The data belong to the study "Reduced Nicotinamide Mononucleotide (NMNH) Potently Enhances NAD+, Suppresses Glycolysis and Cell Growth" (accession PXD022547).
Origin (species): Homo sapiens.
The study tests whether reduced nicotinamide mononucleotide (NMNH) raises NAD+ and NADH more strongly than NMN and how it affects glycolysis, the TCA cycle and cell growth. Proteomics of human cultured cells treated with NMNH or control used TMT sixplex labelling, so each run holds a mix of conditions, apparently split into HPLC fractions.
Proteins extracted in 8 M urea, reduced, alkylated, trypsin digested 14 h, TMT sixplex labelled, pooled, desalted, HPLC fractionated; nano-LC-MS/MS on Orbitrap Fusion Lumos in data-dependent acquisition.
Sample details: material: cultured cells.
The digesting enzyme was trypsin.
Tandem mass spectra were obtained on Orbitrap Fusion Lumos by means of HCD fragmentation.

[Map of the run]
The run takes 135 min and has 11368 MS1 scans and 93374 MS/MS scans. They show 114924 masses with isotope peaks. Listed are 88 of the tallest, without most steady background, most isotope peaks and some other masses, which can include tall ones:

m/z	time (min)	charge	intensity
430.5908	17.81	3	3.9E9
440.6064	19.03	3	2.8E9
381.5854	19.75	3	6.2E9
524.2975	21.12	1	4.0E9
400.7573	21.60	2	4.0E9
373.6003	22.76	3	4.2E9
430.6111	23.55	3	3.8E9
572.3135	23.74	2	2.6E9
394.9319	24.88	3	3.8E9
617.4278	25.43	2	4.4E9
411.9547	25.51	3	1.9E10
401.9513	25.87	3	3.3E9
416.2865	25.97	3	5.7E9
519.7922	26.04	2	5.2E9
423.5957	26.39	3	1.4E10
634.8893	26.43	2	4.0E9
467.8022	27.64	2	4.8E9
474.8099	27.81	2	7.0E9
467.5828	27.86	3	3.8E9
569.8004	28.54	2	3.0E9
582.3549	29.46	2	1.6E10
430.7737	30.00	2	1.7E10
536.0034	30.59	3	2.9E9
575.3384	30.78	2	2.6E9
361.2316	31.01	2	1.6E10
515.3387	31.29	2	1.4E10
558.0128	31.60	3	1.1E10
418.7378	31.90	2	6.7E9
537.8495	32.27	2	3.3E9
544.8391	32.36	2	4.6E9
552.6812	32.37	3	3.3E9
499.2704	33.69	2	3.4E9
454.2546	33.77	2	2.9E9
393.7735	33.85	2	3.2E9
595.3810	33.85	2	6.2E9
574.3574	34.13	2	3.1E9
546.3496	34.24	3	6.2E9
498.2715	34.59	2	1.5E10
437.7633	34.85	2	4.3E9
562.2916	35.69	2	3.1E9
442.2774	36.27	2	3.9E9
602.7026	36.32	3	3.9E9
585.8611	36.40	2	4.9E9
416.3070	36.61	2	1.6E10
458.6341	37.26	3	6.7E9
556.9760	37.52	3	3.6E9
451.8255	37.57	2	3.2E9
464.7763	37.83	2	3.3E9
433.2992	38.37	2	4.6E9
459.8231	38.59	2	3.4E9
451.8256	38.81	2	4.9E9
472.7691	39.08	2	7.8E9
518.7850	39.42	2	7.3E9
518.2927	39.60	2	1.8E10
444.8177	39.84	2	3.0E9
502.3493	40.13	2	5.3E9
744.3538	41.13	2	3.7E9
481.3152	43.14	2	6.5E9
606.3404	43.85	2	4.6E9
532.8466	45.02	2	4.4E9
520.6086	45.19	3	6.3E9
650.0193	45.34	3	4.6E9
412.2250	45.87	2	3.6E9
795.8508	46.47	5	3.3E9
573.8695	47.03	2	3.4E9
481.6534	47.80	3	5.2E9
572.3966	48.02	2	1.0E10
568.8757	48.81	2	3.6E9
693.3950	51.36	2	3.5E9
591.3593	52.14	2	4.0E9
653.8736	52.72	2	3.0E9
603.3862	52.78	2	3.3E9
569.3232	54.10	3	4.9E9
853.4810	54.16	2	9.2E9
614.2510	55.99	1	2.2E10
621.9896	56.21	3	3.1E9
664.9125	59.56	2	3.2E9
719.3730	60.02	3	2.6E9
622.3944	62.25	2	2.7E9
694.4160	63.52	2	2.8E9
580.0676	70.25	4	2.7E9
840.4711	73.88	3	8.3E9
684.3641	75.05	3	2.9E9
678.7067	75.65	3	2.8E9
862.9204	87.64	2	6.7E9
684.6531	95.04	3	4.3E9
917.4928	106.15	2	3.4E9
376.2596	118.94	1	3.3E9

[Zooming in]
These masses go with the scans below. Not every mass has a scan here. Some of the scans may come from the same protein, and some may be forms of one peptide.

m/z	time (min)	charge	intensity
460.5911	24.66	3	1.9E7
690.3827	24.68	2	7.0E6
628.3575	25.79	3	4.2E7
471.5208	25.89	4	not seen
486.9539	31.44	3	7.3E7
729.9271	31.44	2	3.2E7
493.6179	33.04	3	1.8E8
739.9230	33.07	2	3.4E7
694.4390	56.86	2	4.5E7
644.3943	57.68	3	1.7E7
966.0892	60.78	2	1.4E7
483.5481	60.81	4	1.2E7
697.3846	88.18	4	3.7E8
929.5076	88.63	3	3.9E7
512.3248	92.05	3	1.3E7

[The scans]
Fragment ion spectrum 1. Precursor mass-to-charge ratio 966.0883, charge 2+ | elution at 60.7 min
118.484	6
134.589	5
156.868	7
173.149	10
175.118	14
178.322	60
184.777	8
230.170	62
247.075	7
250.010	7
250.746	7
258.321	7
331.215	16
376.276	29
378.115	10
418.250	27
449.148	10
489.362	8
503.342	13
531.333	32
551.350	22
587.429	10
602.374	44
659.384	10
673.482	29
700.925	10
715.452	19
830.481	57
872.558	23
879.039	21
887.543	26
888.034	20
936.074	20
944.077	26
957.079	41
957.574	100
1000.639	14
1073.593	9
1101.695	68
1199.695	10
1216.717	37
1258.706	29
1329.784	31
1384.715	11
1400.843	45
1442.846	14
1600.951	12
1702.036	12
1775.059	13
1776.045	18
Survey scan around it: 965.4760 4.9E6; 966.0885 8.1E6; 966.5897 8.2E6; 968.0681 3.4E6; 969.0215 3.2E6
Candidate: [TMT6plex]-TSIAIDTIINQK[TMT6plex]R [very high]
Source protein: ATP synthase F(1) complex subunit alpha, mitochondrial (ATP5F1A, P25705)
Labelled peaks:
175.118	y1+
1000.639	y6+
1101.695	y7+
551.350	y7++
1216.717	y8+
1329.784	y9+
1400.843	y10+
700.925	y10++
1600.951	y12+
331.215	b1+
418.250	b2+
531.333	b3+
602.374	b4+
715.452	b5+
830.481	b6+
879.039	b12++
1199.695	y8-NH3+
503.342	a3+
957.079	precursor-H2O++
957.574	precursor-NH3++
230.170	whole tag

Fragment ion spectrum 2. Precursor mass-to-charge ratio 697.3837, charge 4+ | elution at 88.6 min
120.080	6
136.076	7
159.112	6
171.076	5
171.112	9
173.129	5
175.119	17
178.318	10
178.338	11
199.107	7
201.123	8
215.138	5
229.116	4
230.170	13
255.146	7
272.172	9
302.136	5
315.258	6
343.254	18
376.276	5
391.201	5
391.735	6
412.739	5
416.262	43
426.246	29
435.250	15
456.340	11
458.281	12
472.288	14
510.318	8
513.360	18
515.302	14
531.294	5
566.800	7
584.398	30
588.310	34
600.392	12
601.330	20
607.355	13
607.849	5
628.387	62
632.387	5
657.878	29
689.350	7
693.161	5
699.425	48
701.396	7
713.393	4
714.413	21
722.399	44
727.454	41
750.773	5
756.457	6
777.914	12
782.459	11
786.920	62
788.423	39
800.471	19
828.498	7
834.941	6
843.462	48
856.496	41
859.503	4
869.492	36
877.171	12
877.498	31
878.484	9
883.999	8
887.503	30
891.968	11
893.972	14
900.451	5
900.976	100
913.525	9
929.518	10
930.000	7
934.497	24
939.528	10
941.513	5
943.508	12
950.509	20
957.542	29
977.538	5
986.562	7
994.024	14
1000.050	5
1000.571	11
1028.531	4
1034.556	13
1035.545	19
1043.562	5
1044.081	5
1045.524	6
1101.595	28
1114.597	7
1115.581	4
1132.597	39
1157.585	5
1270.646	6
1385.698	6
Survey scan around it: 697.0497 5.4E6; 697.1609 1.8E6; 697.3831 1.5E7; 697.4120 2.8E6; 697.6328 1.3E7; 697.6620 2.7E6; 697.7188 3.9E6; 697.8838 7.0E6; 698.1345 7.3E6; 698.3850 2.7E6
Candidate: [TMT6plex]-ILGADTSVDLEETGRVLSIGDGIAR [very high]
Source protein: ATP synthase F(1) complex subunit alpha, mitochondrial (ATP5F1A, P25705)
Labelled peaks:
175.119	y1+
416.262	y4+
531.294	y5+
588.310	y6+
701.396	y7+
788.423	y8+
1000.571	y10+
607.355	y12++
657.878	y13++
722.399	y14++
786.920	y15++
843.462	y16++
900.976	y17++
950.509	y18++
994.024	y19++
343.254	b1+
456.340	b2+
513.360	b3+
584.398	b4+
699.425	b5+
800.471	b6+
887.503	b7+
986.562	b8+
1101.595	b9+
893.972	b15++
943.508	b16++
1000.050	b17++
1043.562	b18++
713.393	y14-H2O++
777.914	y15-H2O++
834.941	y16-NH3++
891.968	y17-H2O++
941.513	y18-H2O++
1035.545	y20-H2O++
1157.585	y23-NH3++
782.459	b6-H2O+
869.492	b7-H2O+
934.497	b16-H2O++
1034.556	b18-H2O++
315.258	a1+
859.503	a7+
171.112	internal-LG
173.129	internal-LS-CO
201.123	internal-LS
302.136	internal-SVD
230.170	whole tag
Probable co-eluting peptide: [TMT6plex]-LDGLVETPTGYIESLPR [z=3] - y2+ 272.172, b2+ 458.281, y4+ 472.288, b3+ 515.302, y5+ 601.330, b4+ 628.387, y6+ 714.413, b5+ 727.454, b6+ 856.496, b7+ 957.542, y10+ 1132.597

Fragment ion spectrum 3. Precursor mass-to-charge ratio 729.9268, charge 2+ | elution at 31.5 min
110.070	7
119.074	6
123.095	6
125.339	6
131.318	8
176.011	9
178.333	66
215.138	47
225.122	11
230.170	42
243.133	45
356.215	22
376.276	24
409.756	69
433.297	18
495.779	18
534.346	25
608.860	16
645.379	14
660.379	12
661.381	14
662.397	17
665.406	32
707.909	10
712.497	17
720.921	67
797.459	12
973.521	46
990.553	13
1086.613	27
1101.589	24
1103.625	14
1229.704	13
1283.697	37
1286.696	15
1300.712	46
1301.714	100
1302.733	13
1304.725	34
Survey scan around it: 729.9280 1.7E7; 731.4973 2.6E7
Candidate: ELIIGDRQTGK[TMT6plex] [very high]
Source protein: ATP synthase F(1) complex subunit alpha, mitochondrial (ATP5F1A, P25705)
Labelled peaks:
376.276	y1+
433.297	y2+
534.346	y3+
662.397	y4+
409.756	y5++
990.553	y7+
495.779	y7++
1103.625	y8+
608.860	y9++
665.406	y10++
243.133	b2+
356.215	b3+
797.459	b7+
645.379	y4-NH3+
973.521	y7-NH3+
1086.613	y8-NH3+
225.122	b2-H2O+
215.138	a2+
720.921	precursor-H2O++
230.170	whole tag

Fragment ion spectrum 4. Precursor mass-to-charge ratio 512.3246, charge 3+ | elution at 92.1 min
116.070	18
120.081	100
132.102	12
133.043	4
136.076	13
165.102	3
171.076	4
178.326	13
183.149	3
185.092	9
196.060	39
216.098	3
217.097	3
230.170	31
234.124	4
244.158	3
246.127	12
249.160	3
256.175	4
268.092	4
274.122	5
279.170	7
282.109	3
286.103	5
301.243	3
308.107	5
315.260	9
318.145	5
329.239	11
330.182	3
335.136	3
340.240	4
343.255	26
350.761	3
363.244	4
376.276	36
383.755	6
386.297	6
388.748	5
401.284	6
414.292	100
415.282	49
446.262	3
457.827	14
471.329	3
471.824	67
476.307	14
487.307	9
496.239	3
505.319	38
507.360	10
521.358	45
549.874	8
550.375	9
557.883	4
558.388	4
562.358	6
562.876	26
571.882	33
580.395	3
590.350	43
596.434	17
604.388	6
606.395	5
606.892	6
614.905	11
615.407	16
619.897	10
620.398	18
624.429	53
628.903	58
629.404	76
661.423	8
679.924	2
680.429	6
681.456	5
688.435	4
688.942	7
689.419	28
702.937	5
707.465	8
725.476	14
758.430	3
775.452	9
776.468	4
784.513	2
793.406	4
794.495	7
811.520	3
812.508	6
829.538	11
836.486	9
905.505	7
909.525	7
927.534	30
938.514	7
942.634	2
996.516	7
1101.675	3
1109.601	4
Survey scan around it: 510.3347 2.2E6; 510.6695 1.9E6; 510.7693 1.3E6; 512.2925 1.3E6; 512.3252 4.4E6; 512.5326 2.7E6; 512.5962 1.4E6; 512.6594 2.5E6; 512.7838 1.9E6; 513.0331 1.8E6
Candidate: [TMT6plex]-LK[TMT6plex]EIVTNFL [very high]
Source protein: ATP synthase F(1) complex subunit alpha, mitochondrial (ATP5F1A, P25705)
Labelled peaks:
132.102	y1+
279.170	y2+
343.255	b1+
350.761	b2++
415.282	b3++
942.634	b4+
471.824	b4++
521.358	b5++
571.882	b6++
628.903	b7++
562.876	b6-H2O++
619.897	b7-H2O++
315.260	a1+
120.081	immonium F
230.170	whole tag
629.404	b7++ iso1

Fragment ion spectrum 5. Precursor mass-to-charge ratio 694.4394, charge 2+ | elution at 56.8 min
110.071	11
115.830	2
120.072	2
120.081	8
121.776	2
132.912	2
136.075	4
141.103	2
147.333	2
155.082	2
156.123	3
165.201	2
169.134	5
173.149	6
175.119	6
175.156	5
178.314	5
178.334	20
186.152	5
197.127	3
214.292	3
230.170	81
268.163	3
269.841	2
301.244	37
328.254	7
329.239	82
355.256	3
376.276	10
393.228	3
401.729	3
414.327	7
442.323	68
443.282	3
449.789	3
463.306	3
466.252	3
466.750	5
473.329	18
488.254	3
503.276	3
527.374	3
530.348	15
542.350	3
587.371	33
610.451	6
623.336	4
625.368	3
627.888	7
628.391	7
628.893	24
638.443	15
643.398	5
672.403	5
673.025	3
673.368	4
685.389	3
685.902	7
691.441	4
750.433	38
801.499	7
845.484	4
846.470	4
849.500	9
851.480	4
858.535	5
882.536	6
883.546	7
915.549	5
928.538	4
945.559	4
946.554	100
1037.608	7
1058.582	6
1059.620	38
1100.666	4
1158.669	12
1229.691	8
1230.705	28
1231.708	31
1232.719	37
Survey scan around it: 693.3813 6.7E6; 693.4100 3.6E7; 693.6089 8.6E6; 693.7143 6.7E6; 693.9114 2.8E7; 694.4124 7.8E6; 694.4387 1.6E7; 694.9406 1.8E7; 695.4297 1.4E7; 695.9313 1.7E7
Candidate: [TMT6plex]-VLPVYGGPK[TMT6plex] [very high]
Source protein: SR-related and CTD-associated factor 8 (SCAF8, Q9UPN6)
Labelled peaks:
376.276	y1+
473.329	y2+
530.348	y3+
587.371	y4+
750.433	y5+
849.500	y6+
946.554	y7+
329.239	b1+
442.323	b2+
638.443	b4+
801.499	b5+
858.535	b6+
915.549	b7+
301.244	a1+
414.327	a2+
610.451	a4+
155.082	internal-GP
169.134	internal-PV-CO
197.127	internal-PV
136.075	immonium Y
230.170	whole tag

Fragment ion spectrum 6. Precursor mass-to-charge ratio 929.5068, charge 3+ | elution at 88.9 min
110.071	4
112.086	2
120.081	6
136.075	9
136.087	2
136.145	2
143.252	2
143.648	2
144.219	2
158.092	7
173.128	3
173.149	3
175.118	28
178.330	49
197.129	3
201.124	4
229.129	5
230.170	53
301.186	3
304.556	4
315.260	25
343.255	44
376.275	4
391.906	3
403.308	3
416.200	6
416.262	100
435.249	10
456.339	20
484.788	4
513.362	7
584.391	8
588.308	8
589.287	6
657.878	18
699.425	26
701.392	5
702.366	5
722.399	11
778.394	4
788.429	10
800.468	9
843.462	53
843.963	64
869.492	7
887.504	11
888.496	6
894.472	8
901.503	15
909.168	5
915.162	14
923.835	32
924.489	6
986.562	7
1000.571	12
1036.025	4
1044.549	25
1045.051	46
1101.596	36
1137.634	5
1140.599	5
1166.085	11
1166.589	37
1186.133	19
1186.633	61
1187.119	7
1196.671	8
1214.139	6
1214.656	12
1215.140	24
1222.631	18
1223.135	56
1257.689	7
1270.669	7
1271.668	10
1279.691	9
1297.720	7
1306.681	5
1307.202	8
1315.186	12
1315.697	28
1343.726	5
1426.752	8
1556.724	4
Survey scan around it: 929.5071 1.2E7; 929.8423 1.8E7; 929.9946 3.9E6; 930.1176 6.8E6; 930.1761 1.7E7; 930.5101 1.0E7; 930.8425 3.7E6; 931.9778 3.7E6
The same neutral mass as scan 2, in a different charge state and at about the same time. Shared peaks include that scan's y4+, y6+, y7+, y8+, y10+, y13++, y14++ and y16++.
Candidate: [TMT6plex]-ILGADTSVDLEETGRVLSIGDGIAR [very high]
Source protein: ATP synthase F(1) complex subunit alpha, mitochondrial (ATP5F1A, P25705)
Labelled peaks:
175.118	y1+
416.262	y4+
588.308	y6+
701.392	y7+
788.429	y8+
901.503	y9+
1000.571	y10+
657.878	y13++
722.399	y14++
843.462	y16++
1044.549	y20++
1166.085	y23++
1222.631	y24++
343.255	b1+
456.339	b2+
513.362	b3+
584.391	b4+
699.425	b5+
800.468	b6+
887.504	b7+
986.562	b8+
1101.596	b9+
1343.726	b11+
1186.133	b21++
1214.656	b22++
1306.681	b24++
158.092	y1-NH3+
229.129	y2-NH3+
1297.720	y13-NH3+
1426.752	y14-NH3+
778.394	y15-NH3++
1036.025	y20-NH3++
869.492	b7-H2O+
1196.671	b10-H2O+
315.260	a1+
923.835	precursor-NH3+++
173.128	internal-LS-CO
201.124	internal-LS
112.086	immonium R-NH3
230.170	whole tag
843.963	y16++ iso1
1045.051	y20++ iso1

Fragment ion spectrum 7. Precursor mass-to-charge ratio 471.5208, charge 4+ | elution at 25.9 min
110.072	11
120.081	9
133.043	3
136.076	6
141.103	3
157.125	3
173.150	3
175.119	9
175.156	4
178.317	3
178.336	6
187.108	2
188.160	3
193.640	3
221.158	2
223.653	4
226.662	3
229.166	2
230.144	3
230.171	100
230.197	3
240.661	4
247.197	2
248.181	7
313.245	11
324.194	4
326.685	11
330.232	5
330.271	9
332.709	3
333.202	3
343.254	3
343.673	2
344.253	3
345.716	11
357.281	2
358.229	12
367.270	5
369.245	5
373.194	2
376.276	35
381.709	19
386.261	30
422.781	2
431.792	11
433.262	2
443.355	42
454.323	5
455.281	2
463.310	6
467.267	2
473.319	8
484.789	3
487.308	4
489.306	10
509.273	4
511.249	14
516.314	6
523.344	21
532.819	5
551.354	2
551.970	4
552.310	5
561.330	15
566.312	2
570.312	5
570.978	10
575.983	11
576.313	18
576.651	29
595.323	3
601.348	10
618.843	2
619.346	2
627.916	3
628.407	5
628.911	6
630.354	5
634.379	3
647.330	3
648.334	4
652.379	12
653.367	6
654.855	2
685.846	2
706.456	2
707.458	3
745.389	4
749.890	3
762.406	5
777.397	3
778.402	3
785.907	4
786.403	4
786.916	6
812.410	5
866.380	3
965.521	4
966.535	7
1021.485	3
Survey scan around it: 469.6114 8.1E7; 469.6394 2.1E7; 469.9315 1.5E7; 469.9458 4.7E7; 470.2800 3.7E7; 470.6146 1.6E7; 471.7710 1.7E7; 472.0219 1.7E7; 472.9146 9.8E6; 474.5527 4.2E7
Candidate: [TMT6plex]-RFNDGSDEK[TMT6plex]K[TMT6plex] [very high]
Source protein: ATP synthase F(1) complex subunit alpha, mitochondrial (ATP5F1A, P25705)
Labelled peaks:
376.276	y1+
367.270	y2++
431.792	y3++
489.306	y4++
532.819	y5++
561.330	y6++
618.843	y7++
193.640	b1++
324.194	b3++
762.406	b4+
381.709	b4++
1021.485	b7+
511.249	b7++
422.781	y3-H2O++
516.314	b2-NH3+
630.354	b3-NH3+
745.389	b4-NH3+
373.194	b4-NH3++
467.267	precursor-NH3++++
120.081	immonium F
230.171	whole tag
619.346	y7++ iso1

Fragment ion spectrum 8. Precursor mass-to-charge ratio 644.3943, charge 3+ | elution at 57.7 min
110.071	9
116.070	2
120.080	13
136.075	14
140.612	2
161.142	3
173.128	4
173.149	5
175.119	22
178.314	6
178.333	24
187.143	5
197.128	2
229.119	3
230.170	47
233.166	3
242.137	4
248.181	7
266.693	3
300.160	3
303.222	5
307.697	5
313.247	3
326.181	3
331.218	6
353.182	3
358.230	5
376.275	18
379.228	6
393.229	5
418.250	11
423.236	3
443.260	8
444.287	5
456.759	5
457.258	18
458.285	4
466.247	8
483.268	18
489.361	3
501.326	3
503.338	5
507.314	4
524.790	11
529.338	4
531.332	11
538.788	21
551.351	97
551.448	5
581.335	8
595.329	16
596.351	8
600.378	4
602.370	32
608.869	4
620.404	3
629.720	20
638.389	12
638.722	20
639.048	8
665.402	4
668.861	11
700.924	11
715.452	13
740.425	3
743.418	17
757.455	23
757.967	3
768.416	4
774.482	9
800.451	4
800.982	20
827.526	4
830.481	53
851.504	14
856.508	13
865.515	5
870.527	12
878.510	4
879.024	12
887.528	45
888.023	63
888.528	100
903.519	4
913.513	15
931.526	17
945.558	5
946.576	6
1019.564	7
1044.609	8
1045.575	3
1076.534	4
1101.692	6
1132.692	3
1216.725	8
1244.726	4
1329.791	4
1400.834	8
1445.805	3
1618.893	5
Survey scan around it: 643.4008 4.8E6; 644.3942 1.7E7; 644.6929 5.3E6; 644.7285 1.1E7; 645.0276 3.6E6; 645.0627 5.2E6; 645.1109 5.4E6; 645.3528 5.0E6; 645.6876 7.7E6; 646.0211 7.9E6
The same neutral mass as scan 1, at another charge, but 3 min earlier. The peaks in common include scan 1's b12++, y1+, y7+, y7++, y8+, y9+, y10+ and y10++.
Candidate: [TMT6plex]-TSIAIDTIINQK[TMT6plex]R [very high]
Source protein: ATP synthase F(1) complex subunit alpha, mitochondrial (ATP5F1A, P25705)
Labelled peaks:
175.119	y1+
266.693	y2++
774.482	y4+
444.287	y5++
1101.692	y7+
551.351	y7++
1216.725	y8+
608.869	y8++
1329.791	y9+
665.402	y9++
1400.834	y10+
700.924	y10++
757.455	y11++
800.982	y12++
331.218	b1+
418.250	b2+
531.332	b3+
602.370	b4+
715.452	b5+
830.481	b6+
931.526	b7+
1044.609	b8+
879.024	b12++
379.228	y4-NH3++
870.527	y5-NH3+
913.513	b7-H2O+
303.222	a1+
503.338	a3+
638.389	precursor-H2O+++
638.722	precursor-NH3+++
230.170	whole tag

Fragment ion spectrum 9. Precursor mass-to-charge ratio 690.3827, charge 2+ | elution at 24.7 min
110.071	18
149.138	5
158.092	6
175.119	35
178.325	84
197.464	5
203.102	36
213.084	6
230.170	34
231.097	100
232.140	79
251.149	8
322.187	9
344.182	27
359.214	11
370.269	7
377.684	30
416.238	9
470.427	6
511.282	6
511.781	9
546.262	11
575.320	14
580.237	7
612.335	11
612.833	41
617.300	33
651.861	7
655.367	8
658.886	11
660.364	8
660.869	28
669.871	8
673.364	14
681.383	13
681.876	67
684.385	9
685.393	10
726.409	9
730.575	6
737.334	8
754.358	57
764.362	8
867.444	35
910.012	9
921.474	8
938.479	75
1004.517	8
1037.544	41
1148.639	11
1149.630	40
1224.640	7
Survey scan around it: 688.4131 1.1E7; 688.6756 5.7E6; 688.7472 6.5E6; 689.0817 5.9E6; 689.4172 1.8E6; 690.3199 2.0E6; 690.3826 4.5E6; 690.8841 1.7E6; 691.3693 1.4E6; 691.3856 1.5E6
Candidate: [TMT6plex]-EGPGRPPLDGR [very high]
Source protein: SR-related and CTD-associated factor 8 (SCAF8, Q9UPN6)
Labelled peaks:
175.119	y1+
232.140	y2+
511.282	y10++
359.214	b1+
416.238	b2+
726.409	b5+
1148.639	b9+
158.092	y1-NH3+
1004.517	y10-NH3+
681.383	precursor-H2O++
681.876	precursor-NH3++
230.170	whole tag

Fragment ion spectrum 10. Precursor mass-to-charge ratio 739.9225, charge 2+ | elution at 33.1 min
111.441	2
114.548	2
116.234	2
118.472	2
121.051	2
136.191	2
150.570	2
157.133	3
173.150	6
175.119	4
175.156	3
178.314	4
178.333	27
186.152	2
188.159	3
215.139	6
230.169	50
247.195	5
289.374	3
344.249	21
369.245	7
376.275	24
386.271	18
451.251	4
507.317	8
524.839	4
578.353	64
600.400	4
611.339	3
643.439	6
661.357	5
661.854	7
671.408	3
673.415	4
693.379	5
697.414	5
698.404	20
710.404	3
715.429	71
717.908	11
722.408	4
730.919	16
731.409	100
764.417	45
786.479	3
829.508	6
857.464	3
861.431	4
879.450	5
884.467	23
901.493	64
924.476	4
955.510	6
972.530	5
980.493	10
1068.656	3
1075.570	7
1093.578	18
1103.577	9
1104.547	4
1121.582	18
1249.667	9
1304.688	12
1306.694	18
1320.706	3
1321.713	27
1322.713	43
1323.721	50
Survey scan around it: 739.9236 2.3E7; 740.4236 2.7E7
Candidate: [TMT6plex]-RLTDADAMK[TMT6plex] [very high]
Source protein: ATP synthase F(1) complex subunit alpha, mitochondrial (ATP5F1A, P25705)
Labelled peaks:
376.275	y1+
507.317	y2+
578.353	y3+
693.379	y4+
764.417	y5+
879.450	y6+
980.493	y7+
1093.578	y8+
386.271	b1+
600.400	b3+
715.429	b4+
901.493	b6+
451.251	b6++
972.530	b7+
1103.577	b8+
861.431	y6-H2O+
1075.570	y8-H2O+
697.414	b4-H2O+
698.404	b4-NH3+
884.467	b6-NH3+
955.510	b7-NH3+
730.919	precursor-H2O++
731.409	precursor-NH3++
215.139	internal-LT
230.169	whole tag

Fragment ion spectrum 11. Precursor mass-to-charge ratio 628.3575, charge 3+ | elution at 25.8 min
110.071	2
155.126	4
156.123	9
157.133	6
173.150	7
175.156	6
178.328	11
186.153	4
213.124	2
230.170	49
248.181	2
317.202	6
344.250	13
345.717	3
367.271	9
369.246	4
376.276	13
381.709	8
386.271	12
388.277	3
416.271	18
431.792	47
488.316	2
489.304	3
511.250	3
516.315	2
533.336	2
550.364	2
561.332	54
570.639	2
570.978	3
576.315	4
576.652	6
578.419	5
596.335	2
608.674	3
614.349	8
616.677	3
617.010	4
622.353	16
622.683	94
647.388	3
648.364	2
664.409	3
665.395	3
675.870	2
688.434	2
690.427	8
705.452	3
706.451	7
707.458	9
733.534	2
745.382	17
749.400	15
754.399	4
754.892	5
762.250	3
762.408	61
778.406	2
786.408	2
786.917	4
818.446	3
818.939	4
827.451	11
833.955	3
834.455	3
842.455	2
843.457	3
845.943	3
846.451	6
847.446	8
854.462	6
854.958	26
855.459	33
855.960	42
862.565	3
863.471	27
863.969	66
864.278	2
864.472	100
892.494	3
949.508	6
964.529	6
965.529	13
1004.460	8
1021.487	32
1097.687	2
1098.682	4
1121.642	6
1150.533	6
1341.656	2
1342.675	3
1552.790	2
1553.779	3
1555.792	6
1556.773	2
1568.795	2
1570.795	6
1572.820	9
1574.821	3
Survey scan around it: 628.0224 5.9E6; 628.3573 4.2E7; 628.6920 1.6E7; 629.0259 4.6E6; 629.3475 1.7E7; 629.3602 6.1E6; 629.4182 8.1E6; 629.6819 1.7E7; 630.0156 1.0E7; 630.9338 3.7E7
The same neutral mass as scan 7, in a different charge state and at about the same time. Shared peaks include scan 7's b4++, b7+, b7++, y1+, y2++, y3++, y4++ and y6++.
Candidate: [TMT6plex]-RFNDGSDEK[TMT6plex]K[TMT6plex] [very high]
Source protein: ATP synthase F(1) complex subunit alpha, mitochondrial (ATP5F1A, P25705)
Labelled peaks:
376.276	y1+
733.534	y2+
367.271	y2++
431.792	y3++
489.304	y4++
561.332	y6++
675.870	y8++
749.400	y9++
386.271	b1+
533.336	b2+
647.388	b3+
762.408	b4+
381.709	b4++
1021.487	b7+
511.250	b7++
1150.533	b8+
754.399	b9++
516.315	b2-NH3+
745.382	b4-NH3+
1004.460	b7-NH3+
622.353	precursor-H2O+++
622.683	precursor-NH3+++
230.170	whole tag

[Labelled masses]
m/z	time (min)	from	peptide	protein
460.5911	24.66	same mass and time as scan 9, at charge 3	[TMT6plex]-EGPGRPPLDGR	SCAF8
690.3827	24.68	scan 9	[TMT6plex]-EGPGRPPLDGR	SCAF8
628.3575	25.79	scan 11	[TMT6plex]-RFNDGSDEK[TMT6plex]K[TMT6plex]	ATP5F1A
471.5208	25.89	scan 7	[TMT6plex]-RFNDGSDEK[TMT6plex]K[TMT6plex]	ATP5F1A
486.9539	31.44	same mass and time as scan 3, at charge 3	ELIIGDRQTGK[TMT6plex]	ATP5F1A
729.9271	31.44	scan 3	ELIIGDRQTGK[TMT6plex]	ATP5F1A
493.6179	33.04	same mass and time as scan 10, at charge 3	[TMT6plex]-RLTDADAMK[TMT6plex]	ATP5F1A
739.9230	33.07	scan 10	[TMT6plex]-RLTDADAMK[TMT6plex]	ATP5F1A
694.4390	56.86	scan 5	[TMT6plex]-VLPVYGGPK[TMT6plex]	SCAF8
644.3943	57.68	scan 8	[TMT6plex]-TSIAIDTIINQK[TMT6plex]R	ATP5F1A
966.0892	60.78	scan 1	[TMT6plex]-TSIAIDTIINQK[TMT6plex]R	ATP5F1A
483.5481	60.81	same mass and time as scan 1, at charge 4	[TMT6plex]-TSIAIDTIINQK[TMT6plex]R	ATP5F1A
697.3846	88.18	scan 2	[TMT6plex]-ILGADTSVDLEETGRVLSIGDGIAR	ATP5F1A
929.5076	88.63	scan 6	[TMT6plex]-ILGADTSVDLEETGRVLSIGDGIAR	ATP5F1A
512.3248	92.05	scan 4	[TMT6plex]-LK[TMT6plex]EIVTNFL	ATP5F1A

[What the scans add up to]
- Scans 1, 2, 3, 4, 6, 7, 8, 10 and 11: 6 peptides of ATP synthase F(1) complex subunit alpha, mitochondrial (ATP5F1A, P25705). These scans cover residues 59-83, 208-240, 262-270 and 540-548 of its 553 residues.
- Scans 5 and 9: 2 peptides of SR-related and CTD-associated factor 8 (SCAF8, Q9UPN6). These scans cover residues 1047-1057 and 1106-1114 of its 1271 residues.